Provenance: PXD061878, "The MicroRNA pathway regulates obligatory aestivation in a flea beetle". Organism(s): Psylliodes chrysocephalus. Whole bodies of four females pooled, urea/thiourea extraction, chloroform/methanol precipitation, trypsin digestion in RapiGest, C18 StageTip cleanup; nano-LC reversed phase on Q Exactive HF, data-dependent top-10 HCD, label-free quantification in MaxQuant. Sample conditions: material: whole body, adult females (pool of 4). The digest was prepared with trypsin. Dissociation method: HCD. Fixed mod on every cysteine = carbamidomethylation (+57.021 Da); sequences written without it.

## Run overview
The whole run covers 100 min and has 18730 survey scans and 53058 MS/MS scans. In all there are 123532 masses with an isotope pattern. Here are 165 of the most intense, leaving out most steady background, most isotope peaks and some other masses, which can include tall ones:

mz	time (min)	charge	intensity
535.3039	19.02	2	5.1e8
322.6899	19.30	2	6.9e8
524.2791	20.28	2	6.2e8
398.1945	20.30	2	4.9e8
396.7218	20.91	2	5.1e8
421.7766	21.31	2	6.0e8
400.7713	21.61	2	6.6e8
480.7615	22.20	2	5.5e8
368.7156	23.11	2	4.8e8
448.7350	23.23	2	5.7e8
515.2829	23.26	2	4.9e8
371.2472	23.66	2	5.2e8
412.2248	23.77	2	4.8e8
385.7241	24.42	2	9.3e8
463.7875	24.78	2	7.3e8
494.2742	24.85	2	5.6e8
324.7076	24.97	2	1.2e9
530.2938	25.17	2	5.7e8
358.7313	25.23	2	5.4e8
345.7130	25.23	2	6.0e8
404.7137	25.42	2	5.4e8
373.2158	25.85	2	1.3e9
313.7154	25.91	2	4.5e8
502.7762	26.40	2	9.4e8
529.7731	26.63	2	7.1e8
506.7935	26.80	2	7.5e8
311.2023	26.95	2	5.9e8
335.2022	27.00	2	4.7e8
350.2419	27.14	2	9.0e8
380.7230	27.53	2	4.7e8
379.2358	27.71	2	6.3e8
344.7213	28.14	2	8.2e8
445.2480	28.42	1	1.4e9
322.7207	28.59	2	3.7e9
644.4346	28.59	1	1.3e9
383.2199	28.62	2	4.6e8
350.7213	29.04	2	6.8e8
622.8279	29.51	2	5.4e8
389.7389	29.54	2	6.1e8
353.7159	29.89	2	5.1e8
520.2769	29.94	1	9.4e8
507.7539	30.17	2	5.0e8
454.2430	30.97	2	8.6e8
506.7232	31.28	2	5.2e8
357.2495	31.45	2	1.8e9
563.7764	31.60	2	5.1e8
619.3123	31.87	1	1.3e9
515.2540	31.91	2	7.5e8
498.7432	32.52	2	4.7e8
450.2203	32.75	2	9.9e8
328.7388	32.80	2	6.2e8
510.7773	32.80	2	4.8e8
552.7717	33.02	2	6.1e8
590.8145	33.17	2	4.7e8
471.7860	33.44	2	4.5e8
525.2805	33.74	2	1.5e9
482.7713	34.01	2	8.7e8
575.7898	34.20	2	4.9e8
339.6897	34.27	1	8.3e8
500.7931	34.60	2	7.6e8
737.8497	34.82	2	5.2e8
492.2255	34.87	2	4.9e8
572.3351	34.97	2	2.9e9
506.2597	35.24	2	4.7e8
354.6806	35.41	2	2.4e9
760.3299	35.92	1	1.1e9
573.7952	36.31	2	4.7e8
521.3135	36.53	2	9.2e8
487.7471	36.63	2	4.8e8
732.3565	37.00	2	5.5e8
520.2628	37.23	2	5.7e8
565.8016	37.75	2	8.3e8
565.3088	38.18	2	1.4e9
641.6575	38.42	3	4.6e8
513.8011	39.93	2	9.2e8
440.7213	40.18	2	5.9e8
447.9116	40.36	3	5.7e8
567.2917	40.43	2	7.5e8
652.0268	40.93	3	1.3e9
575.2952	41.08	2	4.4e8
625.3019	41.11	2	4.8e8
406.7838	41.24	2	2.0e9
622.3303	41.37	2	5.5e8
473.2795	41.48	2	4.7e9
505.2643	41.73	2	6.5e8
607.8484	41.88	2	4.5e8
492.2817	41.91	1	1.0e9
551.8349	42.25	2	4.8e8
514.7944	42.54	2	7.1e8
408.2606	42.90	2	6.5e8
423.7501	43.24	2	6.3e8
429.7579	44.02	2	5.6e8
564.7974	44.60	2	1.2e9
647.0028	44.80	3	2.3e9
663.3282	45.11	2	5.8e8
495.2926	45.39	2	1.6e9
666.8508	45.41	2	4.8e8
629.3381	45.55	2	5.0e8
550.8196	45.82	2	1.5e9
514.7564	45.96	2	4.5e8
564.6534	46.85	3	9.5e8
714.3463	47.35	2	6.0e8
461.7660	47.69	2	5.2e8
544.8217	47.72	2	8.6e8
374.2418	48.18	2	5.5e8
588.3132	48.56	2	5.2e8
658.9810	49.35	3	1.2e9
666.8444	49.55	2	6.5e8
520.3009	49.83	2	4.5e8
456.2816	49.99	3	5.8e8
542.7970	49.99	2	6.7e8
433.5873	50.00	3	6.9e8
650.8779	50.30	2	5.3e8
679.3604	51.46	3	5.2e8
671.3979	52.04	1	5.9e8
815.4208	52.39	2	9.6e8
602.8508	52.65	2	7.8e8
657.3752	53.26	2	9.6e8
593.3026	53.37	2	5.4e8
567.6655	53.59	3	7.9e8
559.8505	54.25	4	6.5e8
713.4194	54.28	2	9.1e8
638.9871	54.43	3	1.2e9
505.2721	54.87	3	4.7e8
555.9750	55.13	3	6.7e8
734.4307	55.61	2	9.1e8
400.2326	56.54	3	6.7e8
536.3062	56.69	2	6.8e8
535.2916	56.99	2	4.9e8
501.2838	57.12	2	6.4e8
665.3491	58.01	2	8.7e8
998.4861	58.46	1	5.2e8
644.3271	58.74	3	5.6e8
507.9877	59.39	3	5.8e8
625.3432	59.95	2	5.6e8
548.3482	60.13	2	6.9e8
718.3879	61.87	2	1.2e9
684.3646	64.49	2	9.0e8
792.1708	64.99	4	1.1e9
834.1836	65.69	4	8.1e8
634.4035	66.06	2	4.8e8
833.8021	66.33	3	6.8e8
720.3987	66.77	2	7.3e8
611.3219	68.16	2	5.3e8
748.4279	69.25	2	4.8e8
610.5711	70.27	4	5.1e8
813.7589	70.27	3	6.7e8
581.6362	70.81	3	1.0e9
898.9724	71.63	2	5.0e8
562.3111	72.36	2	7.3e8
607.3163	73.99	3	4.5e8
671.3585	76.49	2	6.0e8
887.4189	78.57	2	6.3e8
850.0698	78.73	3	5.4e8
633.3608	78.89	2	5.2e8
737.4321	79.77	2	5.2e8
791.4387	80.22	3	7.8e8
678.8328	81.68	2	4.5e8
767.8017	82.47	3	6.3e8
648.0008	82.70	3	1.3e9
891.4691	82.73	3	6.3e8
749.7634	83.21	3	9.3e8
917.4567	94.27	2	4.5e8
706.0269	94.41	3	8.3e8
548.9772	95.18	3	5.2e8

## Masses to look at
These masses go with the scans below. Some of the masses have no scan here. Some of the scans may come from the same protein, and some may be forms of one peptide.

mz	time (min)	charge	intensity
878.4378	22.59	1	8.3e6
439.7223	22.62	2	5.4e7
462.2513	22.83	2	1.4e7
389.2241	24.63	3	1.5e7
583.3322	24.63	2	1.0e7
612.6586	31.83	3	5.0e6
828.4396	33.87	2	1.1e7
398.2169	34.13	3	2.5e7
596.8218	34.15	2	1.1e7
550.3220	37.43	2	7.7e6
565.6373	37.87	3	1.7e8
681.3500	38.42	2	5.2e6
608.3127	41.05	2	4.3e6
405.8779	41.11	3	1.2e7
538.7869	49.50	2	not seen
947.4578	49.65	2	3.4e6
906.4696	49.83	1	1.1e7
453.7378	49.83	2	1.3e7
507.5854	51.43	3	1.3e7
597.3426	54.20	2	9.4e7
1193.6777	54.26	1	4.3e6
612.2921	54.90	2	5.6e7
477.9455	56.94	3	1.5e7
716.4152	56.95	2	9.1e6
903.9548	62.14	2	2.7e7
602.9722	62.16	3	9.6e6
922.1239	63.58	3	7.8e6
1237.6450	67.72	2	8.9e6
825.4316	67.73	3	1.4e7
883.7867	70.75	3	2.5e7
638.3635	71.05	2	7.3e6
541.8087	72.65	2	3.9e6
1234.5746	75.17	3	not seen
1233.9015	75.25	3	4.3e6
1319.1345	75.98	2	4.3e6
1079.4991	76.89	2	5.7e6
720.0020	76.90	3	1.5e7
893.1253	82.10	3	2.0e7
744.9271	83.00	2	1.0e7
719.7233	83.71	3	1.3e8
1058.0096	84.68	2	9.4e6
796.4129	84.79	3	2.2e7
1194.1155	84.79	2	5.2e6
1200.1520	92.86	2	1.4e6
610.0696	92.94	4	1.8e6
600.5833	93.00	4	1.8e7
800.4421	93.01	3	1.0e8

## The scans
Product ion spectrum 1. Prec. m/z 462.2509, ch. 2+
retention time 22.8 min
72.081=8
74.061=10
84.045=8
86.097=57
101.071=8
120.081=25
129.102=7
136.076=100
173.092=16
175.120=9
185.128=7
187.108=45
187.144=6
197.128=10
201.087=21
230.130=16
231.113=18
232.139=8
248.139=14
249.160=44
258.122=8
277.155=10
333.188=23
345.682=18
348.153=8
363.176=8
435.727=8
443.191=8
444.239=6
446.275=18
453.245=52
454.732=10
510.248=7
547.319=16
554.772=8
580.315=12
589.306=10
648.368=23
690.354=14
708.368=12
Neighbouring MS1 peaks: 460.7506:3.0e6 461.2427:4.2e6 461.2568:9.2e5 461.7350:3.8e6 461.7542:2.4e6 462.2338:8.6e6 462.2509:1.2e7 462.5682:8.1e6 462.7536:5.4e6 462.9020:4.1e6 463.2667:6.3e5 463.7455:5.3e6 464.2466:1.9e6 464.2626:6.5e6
What each peak is: {"74.06": "imm T", "84.05": "imm Q-NH3", "86.10": "imm L/I", "101.07": "a1", "120.08": "imm F", "175.12": "y1", "232.14": "y2", "248.14": "a2", "258.12": "b2-H2O", "333.19": "y3", "446.28": "y4", "453.25": "precursor-H2O^2", "547.32": "y5", "648.37": "y6"}
Possible peptides: {"QFTTLTGR": "firm"}

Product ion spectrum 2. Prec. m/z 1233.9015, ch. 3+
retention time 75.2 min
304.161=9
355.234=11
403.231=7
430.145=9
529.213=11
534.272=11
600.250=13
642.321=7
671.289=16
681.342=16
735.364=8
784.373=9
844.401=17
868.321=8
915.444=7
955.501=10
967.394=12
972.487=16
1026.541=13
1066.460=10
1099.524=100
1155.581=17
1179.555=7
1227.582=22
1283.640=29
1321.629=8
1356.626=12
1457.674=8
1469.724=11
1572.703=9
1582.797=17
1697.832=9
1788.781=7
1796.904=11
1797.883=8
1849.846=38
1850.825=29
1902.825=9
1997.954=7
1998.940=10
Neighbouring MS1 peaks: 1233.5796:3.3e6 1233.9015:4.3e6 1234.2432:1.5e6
What each peak is: {"304.16": "y2", "403.23": "y3", "534.27": "y4", "642.32": "b12^2", "681.34": "y5", "735.36": "b13^2", "844.40": "y6", "915.44": "y7", "955.50": "b9", "1026.54": "b10", "1099.52": "y9", "1155.58": "b11", "1227.58": "y10", "1283.64": "b12", "1356.63": "y11", "1457.67": "y12", "1469.72": "b13", "1572.70": "y13", "1582.80": "b14", "1697.83": "b15", "1788.78": "y15", "1796.90": "b16", "1902.83": "y16", "1997.95": "b18"}
Possible peptides: {"TSAIFLHNAAEQWIDVNSEDTEQPSAYFMVER selected as M+1": "tentative", "TSAIFLHNAAEQWIDVN[Deamidated]SEDTEQPSAYFMVER": "tentative"}

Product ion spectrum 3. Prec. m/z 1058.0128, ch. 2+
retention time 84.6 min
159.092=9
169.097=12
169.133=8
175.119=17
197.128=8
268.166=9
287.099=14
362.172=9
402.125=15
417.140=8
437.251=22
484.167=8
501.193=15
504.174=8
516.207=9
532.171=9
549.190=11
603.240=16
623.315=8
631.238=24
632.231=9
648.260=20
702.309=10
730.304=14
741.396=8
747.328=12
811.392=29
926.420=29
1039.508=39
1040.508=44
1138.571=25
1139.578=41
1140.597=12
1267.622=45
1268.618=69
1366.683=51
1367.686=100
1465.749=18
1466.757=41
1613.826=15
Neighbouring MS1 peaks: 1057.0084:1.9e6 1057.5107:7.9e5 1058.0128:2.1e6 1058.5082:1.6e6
What each peak is: {"175.12": "y1", "287.10": "internal DGN", "362.17": "internal DFV", "402.13": "internal DGND", "437.25": "y3", "484.17": "b5-NH3", "501.19": "b5", "623.32": "y5", "631.24": "b6-NH3", "648.26": "b6", "730.30": "b7-NH3", "747.33": "b7", "811.39": "y7", "926.42": "y8", "1039.51": "y9", "1040.51": "y9+i", "1138.57": "y10", "1139.58": "y10+i", "1267.62": "y11", "1268.62": "y11+i", "1366.68": "y12", "1367.69": "y12+i", "1465.75": "y13", "1466.76": "y13+i"}
Possible peptides: {"VDGNDFVVEVIDSTADYVR selected as M+2": "firm"}

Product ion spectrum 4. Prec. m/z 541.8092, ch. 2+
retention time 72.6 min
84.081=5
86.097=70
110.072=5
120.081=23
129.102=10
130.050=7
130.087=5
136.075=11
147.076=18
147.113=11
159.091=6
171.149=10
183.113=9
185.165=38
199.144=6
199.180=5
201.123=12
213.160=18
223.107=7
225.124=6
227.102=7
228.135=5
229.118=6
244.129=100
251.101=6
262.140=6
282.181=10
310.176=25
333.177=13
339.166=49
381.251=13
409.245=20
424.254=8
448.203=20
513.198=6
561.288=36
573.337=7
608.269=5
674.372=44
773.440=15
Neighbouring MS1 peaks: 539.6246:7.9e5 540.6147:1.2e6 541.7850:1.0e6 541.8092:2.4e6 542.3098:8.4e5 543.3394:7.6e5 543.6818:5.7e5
What each peak is: {"84.08": "imm K-NH3", "86.10": "imm L/I", "129.10": "y1-H2O", "130.09": "y1-NH3", "147.11": "y1", "171.15": "internal VV-CO", "183.11": "a2", "185.17": "internal VI-CO", "199.14": "internal VV", "201.12": "internal LD-CO", "213.16": "internal VI", "229.12": "internal LD", "244.13": "y2-H2O", "262.14": "y2", "282.18": "a3", "310.18": "b3", "333.18": "y3", "381.25": "a4", "409.25": "b4", "448.20": "y4", "561.29": "y5", "674.37": "y6", "773.44": "y7"}
Possible peptides: {"[Gln->pyro-Glu]-QVVVILDADK": "firm"}

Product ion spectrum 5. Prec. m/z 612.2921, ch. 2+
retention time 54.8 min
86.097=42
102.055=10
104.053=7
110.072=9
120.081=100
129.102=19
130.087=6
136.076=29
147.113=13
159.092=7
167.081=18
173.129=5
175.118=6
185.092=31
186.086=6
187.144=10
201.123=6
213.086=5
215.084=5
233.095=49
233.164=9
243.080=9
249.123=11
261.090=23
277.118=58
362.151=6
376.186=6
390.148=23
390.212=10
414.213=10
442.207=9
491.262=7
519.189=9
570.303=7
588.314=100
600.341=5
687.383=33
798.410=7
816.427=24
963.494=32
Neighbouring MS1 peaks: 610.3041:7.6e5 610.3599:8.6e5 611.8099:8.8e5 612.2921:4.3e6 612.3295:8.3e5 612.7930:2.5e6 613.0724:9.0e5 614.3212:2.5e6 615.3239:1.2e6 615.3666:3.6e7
What each peak is: {"102.06": "a1", "104.05": "imm M", "120.08": "imm F", "129.10": "y1-H2O", "130.09": "y1-NH3", "147.11": "y1", "159.09": "imm W", "233.10": "a2", "243.08": "b2-H2O", "249.12": "internal FE-CO", "261.09": "b2", "277.12": "internal FE", "376.19": "internal FEV", "390.15": "b3-H2O", "390.21": "y3", "442.21": "internal PTGW", "491.26": "y4", "519.19": "b4-H2O", "570.30": "y5-H2O", "588.31": "y5", "687.38": "y6", "798.41": "y7-H2O", "816.43": "y7", "963.49": "y8"}
Possible peptides: {"EMFEVPTGWK": "firm"}

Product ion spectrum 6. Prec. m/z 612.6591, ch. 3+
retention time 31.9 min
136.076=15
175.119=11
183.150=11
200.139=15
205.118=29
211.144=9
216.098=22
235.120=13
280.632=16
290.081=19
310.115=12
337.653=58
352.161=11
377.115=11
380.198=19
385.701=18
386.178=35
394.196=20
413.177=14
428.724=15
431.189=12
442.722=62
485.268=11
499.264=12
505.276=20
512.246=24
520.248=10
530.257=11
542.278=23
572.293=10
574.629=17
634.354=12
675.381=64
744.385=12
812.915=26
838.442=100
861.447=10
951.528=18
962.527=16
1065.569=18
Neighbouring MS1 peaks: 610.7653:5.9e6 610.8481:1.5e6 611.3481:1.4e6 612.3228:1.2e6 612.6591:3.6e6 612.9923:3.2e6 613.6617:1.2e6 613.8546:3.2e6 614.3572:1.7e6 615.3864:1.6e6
What each peak is: {"136.08": "imm Y", "175.12": "y1", "183.15": "a2", "211.14": "b2", "235.12": "internal PH", "310.12": "internal HGD", "385.70": "b7^2", "442.72": "b8^2", "499.26": "b9^2", "505.28": "y4", "520.25": "b5", "542.28": "y14^3", "574.63": "y15^3", "675.38": "y6", "744.39": "y13^2", "812.92": "y14^2", "838.44": "y7", "861.45": "y15^2", "951.53": "y8", "1065.57": "y9"}
Possible peptides: {"IPHGDIHNIYGLTQTR selected as M+1": "firm"}

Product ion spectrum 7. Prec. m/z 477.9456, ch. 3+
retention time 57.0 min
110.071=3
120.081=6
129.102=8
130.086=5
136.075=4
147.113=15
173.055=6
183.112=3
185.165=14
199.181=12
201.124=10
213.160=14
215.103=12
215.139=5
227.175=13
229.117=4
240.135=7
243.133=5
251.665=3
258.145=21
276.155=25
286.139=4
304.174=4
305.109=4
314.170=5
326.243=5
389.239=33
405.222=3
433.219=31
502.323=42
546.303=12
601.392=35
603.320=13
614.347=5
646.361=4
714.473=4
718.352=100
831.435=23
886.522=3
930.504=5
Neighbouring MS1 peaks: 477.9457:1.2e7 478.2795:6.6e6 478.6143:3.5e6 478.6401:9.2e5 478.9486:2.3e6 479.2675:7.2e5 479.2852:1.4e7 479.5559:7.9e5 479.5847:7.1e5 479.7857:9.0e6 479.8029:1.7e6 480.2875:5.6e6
What each peak is: {"120.08": "imm F", "129.10": "y1-H2O", "130.09": "y1-NH3", "147.11": "y1", "173.06": "internal GD", "185.17": "internal IV-CO", "199.18": "internal II-CO", "201.12": "internal DI-CO", "213.16": "internal IV", "215.14": "internal EL-CO", "227.18": "internal II", "229.12": "internal DI", "243.13": "internal EL", "251.67": "y4^2", "258.15": "y2-H2O", "276.16": "y2", "286.14": "internal LGD", "304.17": "b2", "326.24": "internal IVI", "389.24": "y3", "405.22": "a3", "433.22": "b3", "502.32": "y4", "546.30": "b4", "601.39": "y5", "603.32": "b5", "714.47": "y6", "718.35": "b6", "831.44": "b7", "886.52": "y8", "930.50": "b8"}
Possible peptides: {"RFELGDIVIIEK": "firm"}

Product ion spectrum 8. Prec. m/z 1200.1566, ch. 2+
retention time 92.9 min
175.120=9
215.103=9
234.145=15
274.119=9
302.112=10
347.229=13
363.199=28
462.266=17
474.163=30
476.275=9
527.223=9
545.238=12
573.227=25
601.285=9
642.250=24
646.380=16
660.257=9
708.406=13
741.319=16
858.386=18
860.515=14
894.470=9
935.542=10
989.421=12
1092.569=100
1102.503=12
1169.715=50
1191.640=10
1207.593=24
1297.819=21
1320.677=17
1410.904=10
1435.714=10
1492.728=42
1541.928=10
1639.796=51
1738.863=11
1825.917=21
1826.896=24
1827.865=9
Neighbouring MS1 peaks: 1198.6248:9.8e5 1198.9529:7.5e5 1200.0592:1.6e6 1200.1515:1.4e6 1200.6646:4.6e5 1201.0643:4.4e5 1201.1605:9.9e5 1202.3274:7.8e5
What each peak is: {"215.10": "b2", "234.15": "y2", "347.23": "y3", "476.28": "y4", "601.29": "b6", "646.38": "y6", "858.39": "b8", "860.52": "y8", "935.54": "y17^2", "989.42": "b9", "1102.50": "b10", "1169.72": "y11", "1191.64": "precursor-NH3^2", "1297.82": "y12", "1410.90": "y13", "1541.93": "y14"}
Possible peptides: {"DVLSDAQEMLKPLVTIGLEISK": "firm"}

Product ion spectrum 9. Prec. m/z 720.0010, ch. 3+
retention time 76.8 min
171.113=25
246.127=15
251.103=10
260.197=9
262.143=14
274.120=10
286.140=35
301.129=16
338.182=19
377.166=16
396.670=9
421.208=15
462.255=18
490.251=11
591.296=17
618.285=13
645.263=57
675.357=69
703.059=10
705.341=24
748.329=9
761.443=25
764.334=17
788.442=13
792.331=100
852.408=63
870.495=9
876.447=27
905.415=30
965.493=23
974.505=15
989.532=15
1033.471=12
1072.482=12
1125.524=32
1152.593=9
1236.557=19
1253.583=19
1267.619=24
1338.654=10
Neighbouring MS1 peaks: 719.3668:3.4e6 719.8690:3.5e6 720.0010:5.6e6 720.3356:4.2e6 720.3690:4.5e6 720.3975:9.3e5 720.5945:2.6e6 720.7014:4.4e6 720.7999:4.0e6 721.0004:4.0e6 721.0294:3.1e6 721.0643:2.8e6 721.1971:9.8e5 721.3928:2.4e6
What each peak is: {"246.13": "internal CI-CO", "262.14": "y2", "274.12": "internal CI", "301.13": "b2", "377.17": "y3", "396.67": "b6^2", "490.25": "y4", "591.30": "y5", "618.29": "y10-H2O^2", "645.26": "b5", "705.34": "y6", "764.33": "a6", "792.33": "b6", "852.41": "y7", "905.42": "b7", "965.49": "y8", "1033.47": "b8", "1125.52": "y9", "1236.56": "y10-NH3", "1253.58": "y10"}
Possible peptides: {"HYTENFIQCIFNTLDDK": "firm"}

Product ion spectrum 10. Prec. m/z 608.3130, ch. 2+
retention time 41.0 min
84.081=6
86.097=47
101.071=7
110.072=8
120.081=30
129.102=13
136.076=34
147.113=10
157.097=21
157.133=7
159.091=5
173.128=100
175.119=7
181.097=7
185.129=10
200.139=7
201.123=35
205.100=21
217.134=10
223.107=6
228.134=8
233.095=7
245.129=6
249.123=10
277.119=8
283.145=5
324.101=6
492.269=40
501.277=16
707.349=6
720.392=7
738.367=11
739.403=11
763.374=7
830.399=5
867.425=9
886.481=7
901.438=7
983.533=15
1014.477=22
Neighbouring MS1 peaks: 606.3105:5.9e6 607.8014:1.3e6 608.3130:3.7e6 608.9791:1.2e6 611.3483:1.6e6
What each peak is: {"84.08": "imm K-NH3", "86.10": "imm L/I", "110.07": "imm H", "120.08": "imm F", "129.10": "y1-H2O", "147.11": "y1", "205.10": "a2", "233.10": "b2", "492.27": "y9^2", "739.40": "y7", "886.48": "y8", "983.53": "y9"}
Possible peptides: {"TMPFDVLHAGK": "good"}

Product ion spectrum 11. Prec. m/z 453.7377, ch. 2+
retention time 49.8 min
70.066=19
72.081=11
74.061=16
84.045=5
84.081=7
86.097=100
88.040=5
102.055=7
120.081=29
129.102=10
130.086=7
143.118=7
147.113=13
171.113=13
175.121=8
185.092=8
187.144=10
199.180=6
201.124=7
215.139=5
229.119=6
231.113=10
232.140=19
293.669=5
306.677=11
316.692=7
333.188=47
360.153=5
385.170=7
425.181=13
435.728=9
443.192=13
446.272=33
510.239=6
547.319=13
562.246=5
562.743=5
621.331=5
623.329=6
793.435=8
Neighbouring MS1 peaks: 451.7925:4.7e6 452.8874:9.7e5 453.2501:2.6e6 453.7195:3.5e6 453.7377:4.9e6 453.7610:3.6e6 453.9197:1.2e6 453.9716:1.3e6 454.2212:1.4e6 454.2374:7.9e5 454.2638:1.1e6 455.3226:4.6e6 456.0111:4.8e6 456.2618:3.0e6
Relative to scan 1, this peptide measures about 17.03 Da lighter. The peaks in common include scan 1's y1, y2, y3, y4 and y5.
What each peak is: {"74.06": "imm T", "84.05": "a1", "86.10": "imm L/I", "120.08": "imm F", "175.12": "y1", "187.14": "internal TL-CO", "215.14": "internal TL", "231.11": "a2", "232.14": "y2", "333.19": "y3", "360.15": "b3", "443.19": "b4-H2O", "446.27": "y4", "547.32": "y5"}
Possible peptides: {"[Gln->pyro-Glu]-QFTTLTGR": "firm"}

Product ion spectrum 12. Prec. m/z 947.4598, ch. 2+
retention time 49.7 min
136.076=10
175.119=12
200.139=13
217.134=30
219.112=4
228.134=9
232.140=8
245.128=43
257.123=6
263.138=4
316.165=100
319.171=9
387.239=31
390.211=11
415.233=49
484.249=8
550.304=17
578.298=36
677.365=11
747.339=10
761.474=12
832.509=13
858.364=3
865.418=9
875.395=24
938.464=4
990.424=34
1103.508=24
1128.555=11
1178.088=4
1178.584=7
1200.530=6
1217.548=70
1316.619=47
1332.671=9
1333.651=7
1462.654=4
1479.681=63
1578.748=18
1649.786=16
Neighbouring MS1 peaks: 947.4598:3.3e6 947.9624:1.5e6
What each peak is: {"136.08": "imm Y", "175.12": "y1", "200.14": "internal NL-CO", "217.13": "a2", "219.11": "internal FA", "228.13": "internal NL", "232.14": "y2", "245.13": "b2", "263.14": "internal VY", "316.17": "b3", "319.17": "y3", "387.24": "a4", "390.21": "y4", "415.23": "b4", "550.30": "a5", "578.30": "b5", "677.37": "b6", "747.34": "y7", "858.36": "y8-NH3", "875.40": "y8", "990.42": "y9", "1103.51": "y10", "1200.53": "y11-NH3", "1217.55": "y11", "1316.62": "y12", "1462.65": "y13-NH3", "1479.68": "y13", "1578.75": "y14", "1649.79": "y15"}
Possible peptides: {"PFAVYVNLDQNNEASGR": "firm"}

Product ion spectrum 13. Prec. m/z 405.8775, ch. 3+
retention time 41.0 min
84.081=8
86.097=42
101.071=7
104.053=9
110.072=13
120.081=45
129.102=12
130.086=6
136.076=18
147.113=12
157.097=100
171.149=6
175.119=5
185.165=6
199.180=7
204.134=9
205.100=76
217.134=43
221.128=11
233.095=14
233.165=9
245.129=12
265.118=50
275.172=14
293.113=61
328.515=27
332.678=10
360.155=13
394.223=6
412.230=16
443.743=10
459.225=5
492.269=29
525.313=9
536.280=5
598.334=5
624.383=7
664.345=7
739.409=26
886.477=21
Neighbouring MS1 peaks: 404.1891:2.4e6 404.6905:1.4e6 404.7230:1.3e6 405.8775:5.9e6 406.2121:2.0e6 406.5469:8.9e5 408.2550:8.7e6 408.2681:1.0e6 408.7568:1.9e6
Same neutral mass as scan 10, in a different charge state and at about the same time. The peaks in common include that scan's b2, y1, y7, y8 and y9^2.
What each peak is: {"84.08": "imm K-NH3", "86.10": "imm L/I", "104.05": "imm M", "110.07": "imm H", "120.08": "imm F", "129.10": "y1-H2O", "130.09": "y1-NH3", "147.11": "y1", "204.13": "y2", "205.10": "a2", "217.13": "internal PF-CO", "233.10": "b2", "245.13": "internal PF", "275.17": "y3", "328.52": "y9^3", "360.16": "internal PFD", "412.23": "y4", "443.74": "y8^2", "459.23": "internal PFDV", "492.27": "y9^2", "525.31": "y5", "624.38": "y6", "739.41": "y7", "886.48": "y8"}
Possible peptides: {"TMPFDVLHAGK": "firm"}

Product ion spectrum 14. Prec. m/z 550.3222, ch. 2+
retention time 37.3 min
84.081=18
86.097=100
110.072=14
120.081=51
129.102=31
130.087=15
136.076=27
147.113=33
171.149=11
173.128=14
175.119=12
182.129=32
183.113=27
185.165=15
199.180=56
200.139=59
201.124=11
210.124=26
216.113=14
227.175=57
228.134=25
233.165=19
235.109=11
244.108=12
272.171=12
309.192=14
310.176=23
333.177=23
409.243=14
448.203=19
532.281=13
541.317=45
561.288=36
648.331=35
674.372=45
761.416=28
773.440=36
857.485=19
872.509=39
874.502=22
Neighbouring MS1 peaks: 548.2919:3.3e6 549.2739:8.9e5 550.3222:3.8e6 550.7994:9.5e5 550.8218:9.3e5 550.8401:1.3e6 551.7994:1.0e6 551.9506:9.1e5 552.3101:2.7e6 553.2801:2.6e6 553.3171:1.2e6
Compared with scan 4, this peptide measures about 17.03 Da heavier. Recurring here: scan 4's y1, y3, y4, y5, y6 and y7.
What each peak is: {"84.08": "imm K-NH3", "86.10": "imm L/I", "129.10": "y1-H2O", "130.09": "y1-NH3", "147.11": "y1", "199.18": "internal IL-CO", "200.14": "a2", "210.12": "b2-H2O", "227.18": "internal IL", "228.13": "b2", "309.19": "b3-H2O", "310.18": "b3-NH3", "333.18": "y3", "409.24": "b4-NH3", "448.20": "y4", "541.32": "precursor-H2O^2", "561.29": "y5", "674.37": "y6", "773.44": "y7", "872.51": "y8"}
Possible peptides: {"QVVVILDADK": "firm"}

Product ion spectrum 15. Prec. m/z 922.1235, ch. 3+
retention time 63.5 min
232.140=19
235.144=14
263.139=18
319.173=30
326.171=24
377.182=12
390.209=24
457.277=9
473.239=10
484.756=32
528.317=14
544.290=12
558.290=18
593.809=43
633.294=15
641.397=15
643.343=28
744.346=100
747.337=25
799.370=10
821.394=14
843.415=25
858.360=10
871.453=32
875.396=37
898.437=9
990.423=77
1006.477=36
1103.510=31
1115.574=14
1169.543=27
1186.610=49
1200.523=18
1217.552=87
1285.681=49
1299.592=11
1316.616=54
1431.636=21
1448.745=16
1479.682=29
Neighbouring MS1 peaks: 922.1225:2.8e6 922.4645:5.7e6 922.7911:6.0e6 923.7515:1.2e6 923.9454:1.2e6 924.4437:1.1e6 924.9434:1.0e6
Against scan 12, the neutral mass is about 870.44 Da heavier. Shared peaks include that scan's y4, y7, y8, y9, y10, y11, y12 and y13. Moved by the same mass: that scan's b2 to 1115.57 (b11 here), b3 to 1186.61 (b12 here), b4 to 1285.68 (b13 here), b5 to 1448.75 (b14 here).
What each peak is: {"232.14": "y2", "235.14": "internal VY-CO", "263.14": "internal VY", "319.17": "y3", "377.18": "internal YVN", "390.21": "y4", "457.28": "b5", "484.76": "b10^2", "528.32": "b6", "558.29": "b11^2", "593.81": "b12^2", "633.29": "y6", "641.40": "b7", "643.34": "b13^2", "747.34": "y7", "871.45": "b9", "875.40": "y8", "990.42": "y9", "1103.51": "y10", "1115.57": "b11", "1186.61": "b12", "1200.52": "y11-NH3", "1217.55": "y11", "1285.68": "b13", "1299.59": "y12-NH3", "1316.62": "y12", "1448.75": "b14", "1479.68": "y13"}
Possible peptides: {"KSAVAAIDDPFAVYVNLDQNNEASGR": "firm"}

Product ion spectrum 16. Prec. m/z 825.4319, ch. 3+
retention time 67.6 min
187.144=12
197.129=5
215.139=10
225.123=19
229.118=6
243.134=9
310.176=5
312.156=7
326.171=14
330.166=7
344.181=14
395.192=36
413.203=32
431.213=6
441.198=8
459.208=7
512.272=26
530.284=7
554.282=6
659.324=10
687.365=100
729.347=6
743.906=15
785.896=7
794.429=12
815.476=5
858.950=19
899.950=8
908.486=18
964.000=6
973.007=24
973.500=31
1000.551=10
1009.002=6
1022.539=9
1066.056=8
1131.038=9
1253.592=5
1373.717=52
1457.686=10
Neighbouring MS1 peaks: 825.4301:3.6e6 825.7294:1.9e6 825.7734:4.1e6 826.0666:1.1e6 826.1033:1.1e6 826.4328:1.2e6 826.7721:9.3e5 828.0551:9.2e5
What each peak is: {"215.14": "a2", "225.12": "b2-H2O", "229.12": "internal VE", "243.13": "b2", "312.16": "internal VET-H2O", "326.17": "b3-H2O", "330.17": "internal VET", "344.18": "b3", "413.20": "b4-H2O", "431.21": "b4", "459.21": "internal EVET", "512.27": "b5-H2O", "530.28": "b5", "659.32": "b6", "743.91": "y14^2", "794.43": "y15^2", "815.48": "y8", "858.95": "y16^2", "908.49": "y17^2", "964.00": "y18-H2O^2", "973.01": "y18^2", "973.50": "y18^2+i", "1000.55": "y10", "1022.54": "y19^2", "1066.06": "y20^2", "1373.72": "y13"}
Possible peptides: {"[Acetyl]-SLTSVEVETIPFEGQKPGTSGLR": "firm"}

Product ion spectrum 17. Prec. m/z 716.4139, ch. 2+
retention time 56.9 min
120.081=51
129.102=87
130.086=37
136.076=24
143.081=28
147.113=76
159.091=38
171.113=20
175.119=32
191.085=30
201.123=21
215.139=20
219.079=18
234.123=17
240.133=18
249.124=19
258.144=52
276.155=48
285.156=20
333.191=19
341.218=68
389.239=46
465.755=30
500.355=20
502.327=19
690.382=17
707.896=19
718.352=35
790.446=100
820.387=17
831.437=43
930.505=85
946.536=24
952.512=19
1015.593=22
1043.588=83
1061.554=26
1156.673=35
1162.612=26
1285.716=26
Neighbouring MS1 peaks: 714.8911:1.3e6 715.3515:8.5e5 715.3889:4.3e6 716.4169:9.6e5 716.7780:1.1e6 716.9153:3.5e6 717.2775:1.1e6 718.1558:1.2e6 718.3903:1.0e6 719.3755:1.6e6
The same neutral mass as scan 7, in a different charge state and at about the same time. Recurring here: scan 7's b6, b7, b8, y1, y2, y3 and y4.
What each peak is: {"120.08": "imm F", "129.10": "y1-H2O", "130.09": "y1-NH3", "147.11": "y1", "171.11": "internal LG", "258.14": "y2-H2O", "276.16": "y2", "389.24": "y3", "465.76": "b8^2", "502.33": "y4", "707.90": "precursor-NH3^2", "718.35": "b6", "831.44": "b7", "930.51": "b8", "1015.59": "a9", "1043.59": "b9", "1156.67": "b10", "1285.72": "b11"}
Possible peptides: {"RFELGDIVIIEK": "firm"}

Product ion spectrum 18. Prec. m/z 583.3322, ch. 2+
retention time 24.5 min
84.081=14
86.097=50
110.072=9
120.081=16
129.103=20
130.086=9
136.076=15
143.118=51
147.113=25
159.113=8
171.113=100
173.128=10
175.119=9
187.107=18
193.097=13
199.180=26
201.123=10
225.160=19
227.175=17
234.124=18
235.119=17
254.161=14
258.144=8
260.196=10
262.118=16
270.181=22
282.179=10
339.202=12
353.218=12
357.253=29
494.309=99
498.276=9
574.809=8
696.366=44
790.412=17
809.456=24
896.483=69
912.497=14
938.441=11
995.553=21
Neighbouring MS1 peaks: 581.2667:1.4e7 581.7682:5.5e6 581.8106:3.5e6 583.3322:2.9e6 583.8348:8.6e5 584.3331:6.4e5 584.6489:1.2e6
What each peak is: {"84.08": "imm K-NH3", "86.10": "imm L/I", "110.07": "imm H", "129.10": "y1-H2O", "130.09": "y1-NH3", "143.12": "a2", "147.11": "y1", "159.11": "internal VS-CO", "171.11": "b2", "173.13": "internal SI-CO", "187.11": "internal VS", "201.12": "internal SI", "235.12": "internal PH", "258.14": "internal AVS", "260.20": "y2", "270.18": "b3", "339.20": "b4-H2O", "494.31": "y4", "498.28": "y9^2", "696.37": "y6", "809.46": "y7", "896.48": "y8", "995.55": "y9"}
Possible peptides: {"VAVSISDPHIK": "firm"}

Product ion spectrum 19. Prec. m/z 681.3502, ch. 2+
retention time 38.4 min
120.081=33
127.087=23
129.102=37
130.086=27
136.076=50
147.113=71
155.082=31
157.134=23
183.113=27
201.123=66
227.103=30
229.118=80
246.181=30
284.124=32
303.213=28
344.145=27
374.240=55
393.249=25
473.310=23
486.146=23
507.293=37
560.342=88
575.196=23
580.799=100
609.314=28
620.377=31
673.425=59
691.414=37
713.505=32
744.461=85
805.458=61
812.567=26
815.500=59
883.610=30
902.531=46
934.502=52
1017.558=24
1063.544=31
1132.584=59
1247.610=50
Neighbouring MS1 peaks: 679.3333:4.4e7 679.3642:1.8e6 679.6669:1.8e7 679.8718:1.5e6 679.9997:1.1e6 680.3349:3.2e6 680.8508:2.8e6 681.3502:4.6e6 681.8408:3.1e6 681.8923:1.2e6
What each peak is: {"129.10": "y1-H2O", "130.09": "y1-NH3", "147.11": "y1", "201.12": "a2", "229.12": "b2", "344.15": "b3", "374.24": "y4", "473.31": "y5", "560.34": "y6", "673.43": "y7", "744.46": "y8", "815.50": "y9", "902.53": "y10", "1017.56": "y11", "1132.58": "y12", "1247.61": "y13"}
Possible peptides: {"IDDDSAAISVGGIK selected as M+1": "firm"}

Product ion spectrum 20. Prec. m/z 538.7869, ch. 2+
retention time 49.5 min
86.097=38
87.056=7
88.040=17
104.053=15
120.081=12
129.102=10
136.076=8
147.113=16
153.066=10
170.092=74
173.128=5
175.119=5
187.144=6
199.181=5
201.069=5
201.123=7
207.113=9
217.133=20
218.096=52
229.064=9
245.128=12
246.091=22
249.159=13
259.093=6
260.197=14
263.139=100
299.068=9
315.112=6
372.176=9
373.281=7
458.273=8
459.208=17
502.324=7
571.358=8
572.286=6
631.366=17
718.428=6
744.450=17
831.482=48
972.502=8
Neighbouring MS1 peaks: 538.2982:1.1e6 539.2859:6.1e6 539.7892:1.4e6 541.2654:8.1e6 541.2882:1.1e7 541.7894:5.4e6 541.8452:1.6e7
What each peak is: {"86.10": "imm L/I", "87.06": "a1", "104.05": "imm M", "129.10": "y1-H2O", "147.11": "y1", "173.13": "internal SI-CO", "201.12": "internal SI", "218.10": "a2", "229.06": "b2-NH3", "246.09": "b2", "259.09": "internal EE", "260.20": "y2", "315.11": "b3-H2O", "372.18": "internal IEE", "373.28": "y3", "459.21": "internal SIEE", "502.32": "y4", "631.37": "y5", "744.45": "y6", "831.48": "y7"}
Possible peptides: {"NMSIEEILK": "firm"}

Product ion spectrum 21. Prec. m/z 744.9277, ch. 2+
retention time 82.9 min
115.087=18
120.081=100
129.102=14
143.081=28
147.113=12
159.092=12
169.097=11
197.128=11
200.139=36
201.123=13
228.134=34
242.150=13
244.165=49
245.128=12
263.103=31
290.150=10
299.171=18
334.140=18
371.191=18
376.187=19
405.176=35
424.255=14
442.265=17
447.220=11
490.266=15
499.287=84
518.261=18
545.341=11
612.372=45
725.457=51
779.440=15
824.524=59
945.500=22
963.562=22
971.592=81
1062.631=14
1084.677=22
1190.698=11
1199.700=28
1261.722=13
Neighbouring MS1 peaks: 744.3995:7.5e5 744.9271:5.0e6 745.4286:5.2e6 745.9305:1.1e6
What each peak is: {"115.09": "a2", "120.08": "imm F", "129.10": "y1-H2O", "143.08": "b2", "147.11": "y1", "244.17": "y2", "263.10": "internal FD", "290.15": "b3", "334.14": "internal AFD", "376.19": "internal FDL", "405.18": "b4", "424.26": "y4-H2O", "442.27": "y4", "490.27": "a5", "499.29": "y5", "518.26": "b5", "612.37": "y6", "725.46": "y7", "824.52": "y8", "971.59": "y9", "1084.68": "y10", "1199.70": "y11"}
Possible peptides: {"AAFDLFVLLGPTPK": "firm"}

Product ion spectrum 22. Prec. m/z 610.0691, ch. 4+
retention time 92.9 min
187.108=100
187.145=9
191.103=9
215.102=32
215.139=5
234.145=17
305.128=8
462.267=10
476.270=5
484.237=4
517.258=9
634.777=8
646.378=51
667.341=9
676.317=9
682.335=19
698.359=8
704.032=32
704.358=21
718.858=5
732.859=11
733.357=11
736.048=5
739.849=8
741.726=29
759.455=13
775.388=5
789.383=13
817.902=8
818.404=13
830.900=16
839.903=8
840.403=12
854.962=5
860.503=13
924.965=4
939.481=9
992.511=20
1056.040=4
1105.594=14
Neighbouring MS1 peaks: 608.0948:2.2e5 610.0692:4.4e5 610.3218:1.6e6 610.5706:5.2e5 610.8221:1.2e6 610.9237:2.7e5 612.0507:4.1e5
Against scan 8, this peptide measures about 37.95 Da heavier. Shared peaks include that scan's b2, y2, y4, y6 and y8.
What each peak is: {"187.11": "a2", "187.15": "internal TI-CO", "215.10": "b2", "215.14": "internal TI", "234.15": "y2", "476.27": "y4", "634.78": "b11^2", "646.38": "y6", "704.03": "y19^3", "739.85": "b13^2", "741.73": "y20^3", "759.46": "y7", "789.38": "b14^2", "830.90": "b15-H2O^2", "839.90": "b15^2", "840.40": "b15^2+i", "854.96": "y15^2", "860.50": "y8", "924.97": "b17^2"}
Possible peptides: {"DVLSDAQEMLKPLVTIGLEISK + a calcium ion in place of two protons (+37.947 Da) (site open)": "good"}

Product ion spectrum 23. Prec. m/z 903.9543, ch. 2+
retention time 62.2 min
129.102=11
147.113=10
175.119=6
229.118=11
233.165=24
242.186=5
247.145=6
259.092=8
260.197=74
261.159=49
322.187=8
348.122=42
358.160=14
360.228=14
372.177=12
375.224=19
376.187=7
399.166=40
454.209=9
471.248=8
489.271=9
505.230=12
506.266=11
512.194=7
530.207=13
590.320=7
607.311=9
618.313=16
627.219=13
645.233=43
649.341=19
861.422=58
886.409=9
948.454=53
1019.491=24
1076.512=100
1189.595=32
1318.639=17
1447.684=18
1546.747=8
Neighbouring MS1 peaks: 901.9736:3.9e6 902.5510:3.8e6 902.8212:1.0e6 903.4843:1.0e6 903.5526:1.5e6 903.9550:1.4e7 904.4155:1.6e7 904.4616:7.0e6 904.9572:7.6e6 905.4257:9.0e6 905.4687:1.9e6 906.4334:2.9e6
What each peak is: {"175.12": "y1", "229.12": "internal VE", "233.17": "a2", "247.15": "internal FV", "259.09": "internal EE", "261.16": "b2", "322.19": "y2", "358.16": "internal VEE", "360.23": "b3", "372.18": "internal EEL", "376.19": "internal FVE", "471.25": "internal VEEL", "489.27": "b4", "505.23": "internal FVEE", "590.32": "a5", "618.31": "b5", "649.34": "y5", "861.42": "y7", "948.45": "y8", "1019.49": "y9", "1076.51": "y10", "1189.60": "y11", "1318.64": "y12", "1447.68": "y13", "1546.75": "y14"}
Possible peptides: {"IFVEELGASPDNNVFR": "firm"}

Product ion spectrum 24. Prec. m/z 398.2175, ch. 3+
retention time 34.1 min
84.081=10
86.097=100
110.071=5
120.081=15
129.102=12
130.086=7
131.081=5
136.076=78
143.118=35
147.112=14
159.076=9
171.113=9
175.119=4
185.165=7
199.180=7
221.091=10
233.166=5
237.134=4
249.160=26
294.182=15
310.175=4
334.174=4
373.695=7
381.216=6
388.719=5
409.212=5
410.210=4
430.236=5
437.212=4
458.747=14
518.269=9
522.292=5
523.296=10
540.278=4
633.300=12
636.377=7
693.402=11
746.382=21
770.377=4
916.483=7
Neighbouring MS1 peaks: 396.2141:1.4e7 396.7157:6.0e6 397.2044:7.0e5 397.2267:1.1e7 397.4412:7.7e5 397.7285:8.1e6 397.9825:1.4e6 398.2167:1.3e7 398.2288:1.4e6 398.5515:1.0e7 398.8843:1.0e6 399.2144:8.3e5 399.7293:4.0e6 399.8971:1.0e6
What each peak is: {"84.08": "imm K-NH3", "86.10": "imm L/I", "110.07": "imm H", "129.10": "y1-H2O", "130.09": "y1-NH3", "136.08": "imm Y", "143.12": "internal GL-CO", "147.11": "y1", "171.11": "internal GL", "221.09": "internal YG", "249.16": "a2", "310.18": "y2", "334.17": "b3", "373.70": "y6^2", "381.22": "y3", "430.24": "y7^2", "437.21": "internal LDHA", "458.75": "y8^2", "518.27": "y4", "540.28": "y9^2", "633.30": "y5", "746.38": "y6", "916.48": "y8"}
Possible peptides: {"LYGLLDHAYK": "firm"}

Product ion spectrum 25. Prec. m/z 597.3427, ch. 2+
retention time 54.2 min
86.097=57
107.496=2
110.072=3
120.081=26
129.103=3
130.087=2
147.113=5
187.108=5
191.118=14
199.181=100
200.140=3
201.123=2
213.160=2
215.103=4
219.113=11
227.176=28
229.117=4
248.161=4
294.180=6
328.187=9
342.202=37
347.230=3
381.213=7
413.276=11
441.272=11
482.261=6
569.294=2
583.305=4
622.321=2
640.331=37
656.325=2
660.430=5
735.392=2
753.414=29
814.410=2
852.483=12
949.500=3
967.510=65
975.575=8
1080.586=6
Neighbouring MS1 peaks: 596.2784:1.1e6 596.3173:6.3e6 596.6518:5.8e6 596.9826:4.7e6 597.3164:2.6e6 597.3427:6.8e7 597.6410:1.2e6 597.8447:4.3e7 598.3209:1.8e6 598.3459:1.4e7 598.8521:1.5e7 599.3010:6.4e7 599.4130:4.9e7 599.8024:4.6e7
What each peak is: {"86.10": "imm L/I", "120.08": "imm F", "129.10": "y1-H2O", "130.09": "y1-NH3", "147.11": "y1", "187.11": "internal DV-CO", "199.18": "a2", "201.12": "internal ID-CO", "213.16": "internal VL", "215.10": "internal DV", "227.18": "b2", "229.12": "internal ID", "294.18": "y2", "328.19": "internal IDV", "342.20": "b3", "381.21": "y3", "413.28": "a4", "441.27": "b4", "482.26": "y4", "583.31": "y5", "622.32": "y6-H2O", "640.33": "y6", "753.41": "y7", "852.48": "y8", "949.50": "y9-H2O", "967.51": "y9", "1080.59": "y10"}
Possible peptides: {"LIDVLGTTSFK": "firm"}

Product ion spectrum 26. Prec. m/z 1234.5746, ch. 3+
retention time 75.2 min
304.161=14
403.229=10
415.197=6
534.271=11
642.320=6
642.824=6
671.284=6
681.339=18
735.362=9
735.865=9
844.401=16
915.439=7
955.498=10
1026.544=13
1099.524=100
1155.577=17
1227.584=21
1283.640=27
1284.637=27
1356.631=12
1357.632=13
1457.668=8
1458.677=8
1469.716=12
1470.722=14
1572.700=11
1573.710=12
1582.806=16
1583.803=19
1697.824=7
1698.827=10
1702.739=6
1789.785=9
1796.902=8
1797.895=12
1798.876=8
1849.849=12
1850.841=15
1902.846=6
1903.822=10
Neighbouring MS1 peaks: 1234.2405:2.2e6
What each peak is: {"304.16": "y2", "403.23": "y3", "415.20": "internal WID", "534.27": "y4", "642.32": "b12^2", "642.82": "b12^2+i", "681.34": "y5", "735.36": "b13^2", "735.87": "b13^2+i", "844.40": "y6", "915.44": "y7", "955.50": "b9", "1026.54": "b10", "1099.52": "y9", "1155.58": "b11", "1227.58": "y10", "1283.64": "b12", "1284.64": "b12+i", "1356.63": "y11", "1357.63": "y11+i", "1457.67": "y12", "1458.68": "y12+i", "1469.72": "b13", "1470.72": "b13+i", "1572.70": "y13", "1573.71": "y13+i", "1582.81": "b14", "1583.80": "b14+i", "1697.82": "b15", "1698.83": "b15+i", "1796.90": "b16", "1797.90": "b16+i", "1849.85": "precursor^2"}
Possible peptides: {"TSAIFLHNAAEQWIDVNSEDTEQPSAYFMVER selected as M+3": "fair", "TSAIFLHNAAEQWIDVN[Deamidated]SEDTEQPSAYFMVER selected as M+2": "speculative"}

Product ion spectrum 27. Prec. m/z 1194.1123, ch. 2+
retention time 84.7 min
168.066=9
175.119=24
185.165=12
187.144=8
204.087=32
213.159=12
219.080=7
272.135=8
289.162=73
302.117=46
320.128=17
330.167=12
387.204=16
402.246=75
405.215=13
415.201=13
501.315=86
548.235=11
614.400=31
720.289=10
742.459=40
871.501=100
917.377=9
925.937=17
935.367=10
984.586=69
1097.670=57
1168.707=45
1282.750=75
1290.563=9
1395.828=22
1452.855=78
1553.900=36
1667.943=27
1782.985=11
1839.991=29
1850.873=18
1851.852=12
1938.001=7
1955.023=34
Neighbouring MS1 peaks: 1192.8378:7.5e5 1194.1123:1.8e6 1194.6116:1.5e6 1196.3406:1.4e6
What each peak is: {"175.12": "y1", "185.17": "internal IV-CO", "213.16": "internal IV", "219.08": "b2", "272.14": "y2-NH3", "289.16": "y2", "302.12": "b3-H2O", "320.13": "b3", "330.17": "internal TID", "402.25": "y3", "415.20": "b4-H2O", "501.32": "y4", "548.24": "b5", "614.40": "y5", "720.29": "b7", "742.46": "y6", "871.50": "y7", "917.38": "b9-H2O", "984.59": "y8", "1097.67": "y9", "1168.71": "y10", "1282.75": "y11", "1290.56": "b13", "1395.83": "y12", "1452.86": "y13", "1553.90": "y14", "1667.94": "y15", "1782.99": "y16", "1839.99": "y17", "1938.00": "y18-NH3", "1955.02": "y18"}
Possible peptides: {"MSTIDGDNTGLNALIEQIVINR": "firm"}

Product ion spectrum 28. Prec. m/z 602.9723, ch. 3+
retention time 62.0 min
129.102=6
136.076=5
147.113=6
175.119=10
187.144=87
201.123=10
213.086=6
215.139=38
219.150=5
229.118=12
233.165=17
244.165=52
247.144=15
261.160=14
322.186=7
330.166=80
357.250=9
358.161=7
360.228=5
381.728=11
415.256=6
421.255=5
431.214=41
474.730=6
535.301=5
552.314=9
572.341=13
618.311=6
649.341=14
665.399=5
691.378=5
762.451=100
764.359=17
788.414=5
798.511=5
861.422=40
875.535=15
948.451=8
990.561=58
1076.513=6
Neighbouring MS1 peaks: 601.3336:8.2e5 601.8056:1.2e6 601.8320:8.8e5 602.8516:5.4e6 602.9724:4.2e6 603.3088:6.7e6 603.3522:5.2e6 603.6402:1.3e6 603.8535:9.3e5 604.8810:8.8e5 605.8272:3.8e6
The same neutral mass as scan 23, in a different charge state and at about the same time. Recurring here: scan 23's b3, b5, y1, y2, y5, y7, y8 and y10.
What each peak is: {"175.12": "y1", "233.17": "a2", "261.16": "b2", "322.19": "y2", "358.16": "internal VEE", "360.23": "b3", "421.26": "y3", "431.21": "y7^2", "474.73": "y8^2", "535.30": "y4", "618.31": "b5", "649.34": "y5", "788.41": "b7", "861.42": "y7", "948.45": "y8", "1076.51": "y10"}
Possible peptides: {"IFVEELGASPDNNVFR": "firm"}
Another precursor seems to contribute: TLDLPIYITR (2+, m/z 602.85): b2 215.14, b3 330.17, y4 552.31, y5 665.40, y6 762.45, y7 875.54, y8 990.56

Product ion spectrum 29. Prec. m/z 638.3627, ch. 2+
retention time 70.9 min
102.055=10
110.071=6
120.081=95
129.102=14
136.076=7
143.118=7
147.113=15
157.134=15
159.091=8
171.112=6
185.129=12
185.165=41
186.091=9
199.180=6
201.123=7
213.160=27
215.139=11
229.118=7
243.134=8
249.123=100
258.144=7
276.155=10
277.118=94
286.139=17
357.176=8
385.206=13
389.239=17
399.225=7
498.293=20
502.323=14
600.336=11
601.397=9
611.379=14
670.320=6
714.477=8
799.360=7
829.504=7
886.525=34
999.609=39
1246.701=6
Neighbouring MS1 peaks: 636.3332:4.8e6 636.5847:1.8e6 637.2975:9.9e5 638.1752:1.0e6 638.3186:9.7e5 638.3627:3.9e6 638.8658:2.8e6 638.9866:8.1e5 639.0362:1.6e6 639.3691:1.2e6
Compared with scan 17, the neutral mass is about 156.10 Da lighter. Recurring here: that scan's y1, y2, y3 and y4.
What each peak is: {"102.06": "imm E", "120.08": "imm F", "129.10": "y1-H2O", "143.12": "internal LG-CO", "147.11": "y1", "171.11": "internal LG", "185.17": "internal IV-CO", "201.12": "internal DI-CO", "213.16": "internal IV", "215.14": "internal EL-CO", "229.12": "internal DI", "243.13": "internal EL", "249.12": "a2", "258.14": "y2-H2O", "276.16": "y2", "277.12": "b2", "286.14": "internal LGD", "385.21": "internal GDIV", "389.24": "y3", "399.23": "internal LGDI", "502.32": "y4", "601.40": "y5", "714.48": "y6", "829.50": "y7", "886.53": "y8", "999.61": "y9"}
Possible peptides: {"FELGDIVIIEK": "firm"}

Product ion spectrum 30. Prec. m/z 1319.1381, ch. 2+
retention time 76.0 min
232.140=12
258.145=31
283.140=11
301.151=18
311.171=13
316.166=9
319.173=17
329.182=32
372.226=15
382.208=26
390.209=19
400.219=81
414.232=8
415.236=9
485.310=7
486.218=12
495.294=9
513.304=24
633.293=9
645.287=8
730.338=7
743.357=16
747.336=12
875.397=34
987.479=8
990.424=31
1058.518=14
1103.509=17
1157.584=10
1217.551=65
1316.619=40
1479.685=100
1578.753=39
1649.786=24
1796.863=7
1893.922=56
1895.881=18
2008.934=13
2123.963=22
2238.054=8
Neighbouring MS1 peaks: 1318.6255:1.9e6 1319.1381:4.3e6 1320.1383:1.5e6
What each peak is: {"232.14": "y2", "258.15": "b3", "311.17": "b4-H2O", "316.17": "internal PFA", "319.17": "y3", "329.18": "b4", "372.23": "a5", "382.21": "b5-H2O", "390.21": "y4", "400.22": "b5", "415.24": "internal PFAV", "485.31": "a6", "495.29": "b6-H2O", "513.30": "b6", "633.29": "y6", "743.36": "b8", "747.34": "y7", "875.40": "y8", "987.48": "b10", "990.42": "y9", "1058.52": "b11", "1103.51": "y10", "1157.58": "b12", "1217.55": "y11", "1316.62": "y12", "1479.69": "y13", "1578.75": "y14", "1649.79": "y15", "1796.86": "y16", "1893.92": "y17", "2008.93": "y18", "2123.96": "y19"}
Possible peptides: {"SAVAAIDDPFAVYVNLDQNNEASGR selected as M+1": "firm"}

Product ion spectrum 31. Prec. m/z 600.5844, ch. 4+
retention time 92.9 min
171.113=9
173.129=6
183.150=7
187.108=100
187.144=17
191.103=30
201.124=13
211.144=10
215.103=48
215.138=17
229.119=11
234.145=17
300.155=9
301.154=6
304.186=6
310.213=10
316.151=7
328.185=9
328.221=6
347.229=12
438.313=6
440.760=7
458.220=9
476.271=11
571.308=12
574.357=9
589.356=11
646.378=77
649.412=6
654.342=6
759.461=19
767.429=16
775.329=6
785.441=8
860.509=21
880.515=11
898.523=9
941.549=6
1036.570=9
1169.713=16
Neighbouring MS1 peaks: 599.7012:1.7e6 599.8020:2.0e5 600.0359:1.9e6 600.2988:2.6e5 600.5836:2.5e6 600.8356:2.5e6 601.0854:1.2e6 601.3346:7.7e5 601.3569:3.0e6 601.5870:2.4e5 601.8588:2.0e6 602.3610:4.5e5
Same neutral mass as scan 8, at another charge and at about the same time. Recurring here: scan 8's b2, y2, y3, y4, y6, y8 and y11.
What each peak is: {"171.11": "internal IG", "173.13": "internal LS-CO", "183.15": "internal PL-CO", "187.11": "a2", "187.14": "internal TI-CO", "201.12": "internal LS", "211.14": "internal PL", "215.10": "b2", "215.14": "internal TI", "234.15": "y2", "300.16": "internal GLE", "310.21": "internal PLV", "316.15": "internal LSD", "328.19": "b3", "347.23": "y3", "476.27": "y4", "589.36": "y5", "646.38": "y6", "649.41": "y12^2", "759.46": "y7", "860.51": "y8", "1036.57": "y19^2", "1169.71": "y11"}
Possible peptides: {"DVLSDAQEMLKPLVTIGLEISK": "firm"}

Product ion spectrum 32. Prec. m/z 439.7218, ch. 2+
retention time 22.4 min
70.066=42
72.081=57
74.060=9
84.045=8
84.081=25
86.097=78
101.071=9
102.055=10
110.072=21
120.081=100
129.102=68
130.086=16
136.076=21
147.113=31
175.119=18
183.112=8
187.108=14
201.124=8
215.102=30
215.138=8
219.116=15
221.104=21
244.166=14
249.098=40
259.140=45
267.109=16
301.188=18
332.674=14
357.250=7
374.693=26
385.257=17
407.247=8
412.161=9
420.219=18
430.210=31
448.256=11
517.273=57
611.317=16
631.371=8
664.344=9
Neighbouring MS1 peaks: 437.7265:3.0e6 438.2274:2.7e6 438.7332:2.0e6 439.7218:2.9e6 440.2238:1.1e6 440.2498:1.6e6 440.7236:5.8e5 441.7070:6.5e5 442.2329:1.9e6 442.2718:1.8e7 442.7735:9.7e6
What each peak is: {"70.07": "imm P", "72.08": "imm V", "74.06": "imm T", "120.08": "imm F", "175.12": "y1", "187.11": "a2", "215.10": "b2", "259.14": "y5^2", "332.67": "y6^2", "420.22": "y4", "517.27": "y5", "664.34": "y6"}
Possible peptides: {"VDFPGSTR": "firm"}

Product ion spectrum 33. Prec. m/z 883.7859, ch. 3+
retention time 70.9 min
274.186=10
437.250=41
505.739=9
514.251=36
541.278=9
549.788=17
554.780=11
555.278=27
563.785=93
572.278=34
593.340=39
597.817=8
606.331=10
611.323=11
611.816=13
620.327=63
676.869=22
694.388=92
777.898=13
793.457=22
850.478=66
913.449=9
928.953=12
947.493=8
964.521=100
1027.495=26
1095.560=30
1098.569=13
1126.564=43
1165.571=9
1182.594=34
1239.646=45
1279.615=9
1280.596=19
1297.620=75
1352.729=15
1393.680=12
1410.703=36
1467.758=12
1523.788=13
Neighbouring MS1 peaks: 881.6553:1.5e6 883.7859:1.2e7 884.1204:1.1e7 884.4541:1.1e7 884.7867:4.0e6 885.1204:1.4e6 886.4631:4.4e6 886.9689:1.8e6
What each peak is: {"274.19": "y2", "437.25": "y3", "505.74": "b9-NH3^2", "514.25": "b9^2", "554.78": "b10-H2O^2", "555.28": "b10-NH3^2", "563.79": "b10^2", "572.28": "b5", "593.34": "y5", "611.32": "b11-H2O^2", "611.82": "b11-NH3^2", "620.33": "b11^2", "676.87": "b12^2", "694.39": "y6", "777.90": "b14^2", "793.46": "y7", "850.48": "y8", "913.45": "b8", "928.95": "b17^2", "947.49": "y9-NH3", "964.52": "y9", "1027.50": "b9", "1095.56": "y10", "1098.57": "a10", "1126.56": "b10", "1165.57": "y11-NH3", "1182.59": "y11", "1239.65": "b11", "1279.62": "y12-H2O", "1280.60": "y12-NH3", "1297.62": "y12", "1352.73": "b12", "1393.68": "y13-NH3", "1410.70": "y13", "1467.76": "b13", "1523.79": "y14"}
Possible peptides: {"GTEQRPPFNVLIDSMNGVTGVYVR": "firm"}

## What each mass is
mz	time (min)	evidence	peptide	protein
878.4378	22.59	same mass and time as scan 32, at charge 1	VDFPGSTR	Glucosidase II subunit alpha (A0A9P0D693)
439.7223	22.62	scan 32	VDFPGSTR	Glucosidase II subunit alpha (A0A9P0D693)
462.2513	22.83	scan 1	QFTTLTGR	Glucosidase II subunit alpha (A0A9P0D693)
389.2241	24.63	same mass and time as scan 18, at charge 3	VAVSISDPHIK	Glucosidase II subunit alpha (A0A9P0D693)
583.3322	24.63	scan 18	VAVSISDPHIK	Glucosidase II subunit alpha (A0A9P0D693)
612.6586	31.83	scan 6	IPHGDIHNIYGLTQTR selected as M+1	Glucosidase II subunit alpha (A0A9P0D693)
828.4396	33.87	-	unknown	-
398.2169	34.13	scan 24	LYGLLDHAYK	Glucosidase II subunit alpha (A0A9P0D693)
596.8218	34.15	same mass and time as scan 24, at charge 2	LYGLLDHAYK	Glucosidase II subunit alpha (A0A9P0D693)
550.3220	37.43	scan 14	QVVVILDADK	Glucosidase II subunit alpha (A0A9P0D693)
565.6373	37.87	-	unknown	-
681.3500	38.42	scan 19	IDDDSAAISVGGIK selected as M+1	Glucosidase II subunit alpha (A0A9P0D693)
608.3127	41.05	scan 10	TMPFDVLHAGK	Glucosidase II subunit alpha (A0A9P0D693)
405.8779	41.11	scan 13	TMPFDVLHAGK	Glucosidase II subunit alpha (A0A9P0D693)
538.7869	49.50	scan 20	NMSIEEILK	phosphoglucomutase (alpha-D-glucose-1,6-bisphosphate-dependent) (A0A9P0GIZ6)
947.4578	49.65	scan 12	PFAVYVNLDQNNEASGR	Glucosidase II subunit alpha (A0A9P0D693)
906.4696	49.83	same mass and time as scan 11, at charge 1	[Gln->pyro-Glu]-QFTTLTGR	Glucosidase II subunit alpha (A0A9P0D693)
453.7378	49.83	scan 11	[Gln->pyro-Glu]-QFTTLTGR	Glucosidase II subunit alpha (A0A9P0D693)
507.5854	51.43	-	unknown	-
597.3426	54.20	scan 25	LIDVLGTTSFK	phosphoglucomutase (alpha-D-glucose-1,6-bisphosphate-dependent) (A0A9P0GIZ6)
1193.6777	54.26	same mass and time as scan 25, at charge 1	LIDVLGTTSFK	phosphoglucomutase (alpha-D-glucose-1,6-bisphosphate-dependent) (A0A9P0GIZ6)
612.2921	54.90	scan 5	EMFEVPTGWK	phosphoglucomutase (alpha-D-glucose-1,6-bisphosphate-dependent) (A0A9P0GIZ6)
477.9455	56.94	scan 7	RFELGDIVIIEK	Glucosidase II subunit alpha (A0A9P0D693)
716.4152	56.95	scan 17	RFELGDIVIIEK	Glucosidase II subunit alpha (A0A9P0D693)
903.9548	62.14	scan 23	IFVEELGASPDNNVFR	phosphoglucomutase (alpha-D-glucose-1,6-bisphosphate-dependent) (A0A9P0GIZ6)
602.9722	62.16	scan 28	IFVEELGASPDNNVFR	phosphoglucomutase (alpha-D-glucose-1,6-bisphosphate-dependent) (A0A9P0GIZ6)
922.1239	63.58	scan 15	KSAVAAIDDPFAVYVNLDQNNEASGR	Glucosidase II subunit alpha (A0A9P0D693)
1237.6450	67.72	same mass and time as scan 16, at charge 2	[Acetyl]-SLTSVEVETIPFEGQKPGTSGLR	phosphoglucomutase (alpha-D-glucose-1,6-bisphosphate-dependent) (A0A9P0GIZ6)
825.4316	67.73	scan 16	[Acetyl]-SLTSVEVETIPFEGQKPGTSGLR	phosphoglucomutase (alpha-D-glucose-1,6-bisphosphate-dependent) (A0A9P0GIZ6)
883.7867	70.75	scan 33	GTEQRPPFNVLIDSMNGVTGVYVR	phosphoglucomutase (alpha-D-glucose-1,6-bisphosphate-dependent) (A0A9P0GIZ6)
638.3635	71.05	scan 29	FELGDIVIIEK	Glucosidase II subunit alpha (A0A9P0D693)
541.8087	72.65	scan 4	[Gln->pyro-Glu]-QVVVILDADK	Glucosidase II subunit alpha (A0A9P0D693)
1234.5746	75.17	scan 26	TSAIFLHNAAEQWIDVNSEDTEQPSAYFMVER selected as M+3 (uncertain)	Glucosidase II subunit alpha (A0A9P0D693)
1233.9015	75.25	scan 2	TSAIFLHNAAEQWIDVNSEDTEQPSAYFMVER selected as M+1 (uncertain)	Glucosidase II subunit alpha (A0A9P0D693)
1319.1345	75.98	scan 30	SAVAAIDDPFAVYVNLDQNNEASGR selected as M+1	Glucosidase II subunit alpha (A0A9P0D693)
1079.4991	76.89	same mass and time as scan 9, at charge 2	HYTENFIQCIFNTLDDK	phosphoglucomutase (alpha-D-glucose-1,6-bisphosphate-dependent) (A0A9P0GIZ6)
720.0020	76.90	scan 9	HYTENFIQCIFNTLDDK	phosphoglucomutase (alpha-D-glucose-1,6-bisphosphate-dependent) (A0A9P0GIZ6)
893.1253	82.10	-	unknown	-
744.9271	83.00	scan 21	AAFDLFVLLGPTPK	Glucosidase II subunit alpha (A0A9P0D693)
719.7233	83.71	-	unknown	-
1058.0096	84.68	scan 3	VDGNDFVVEVIDSTADYVR selected as M+2	phosphoglucomutase (alpha-D-glucose-1,6-bisphosphate-dependent) (A0A9P0GIZ6)
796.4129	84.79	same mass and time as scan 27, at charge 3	MSTIDGDNTGLNALIEQIVINR	Glucosidase II subunit alpha (A0A9P0D693)
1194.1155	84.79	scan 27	MSTIDGDNTGLNALIEQIVINR	Glucosidase II subunit alpha (A0A9P0D693)
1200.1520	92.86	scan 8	DVLSDAQEMLKPLVTIGLEISK	phosphoglucomutase (alpha-D-glucose-1,6-bisphosphate-dependent) (A0A9P0GIZ6)
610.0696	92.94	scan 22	DVLSDAQEMLKPLVTIGLEISK, carrying a calcium ion in place of two protons (+37.947 Da) at an undetermined site	phosphoglucomutase (alpha-D-glucose-1,6-bisphosphate-dependent) (A0A9P0GIZ6)
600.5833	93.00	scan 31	DVLSDAQEMLKPLVTIGLEISK	phosphoglucomutase (alpha-D-glucose-1,6-bisphosphate-dependent) (A0A9P0GIZ6)
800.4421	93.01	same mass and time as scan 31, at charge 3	DVLSDAQEMLKPLVTIGLEISK	phosphoglucomutase (alpha-D-glucose-1,6-bisphosphate-dependent) (A0A9P0GIZ6)

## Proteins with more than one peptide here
- Scans 1, 2, 4, 6, 7, 10, 11, 12, 13, 14, 15, 17, 18, 19, 21, 24, 26, 27, 29, 30 and 32: 16 peptides of Glucosidase II subunit alpha (PSYICH_LOCUS11686, A0A9P0D693). These scans cover residues 108-119, 165-174, 190-207, 257-302, 307-314, 391-401, 485-511, 706-719, 747-772 and 805-826 of its 870 residues.
- Scans 3, 5, 8, 9, 16, 20, 22, 23, 25, 28, 31 and 33: 9 peptides of phosphoglucomutase (alpha-D-glucose-1,6-bisphosphate-dependent) (PSYICH_LOCUS15297, A0A9P0GIZ6). These scans cover residues 2-24, 34-50, 167-196, 213-236, 238-253, 354-363, 409-417 and 528-549 of its 563 residues.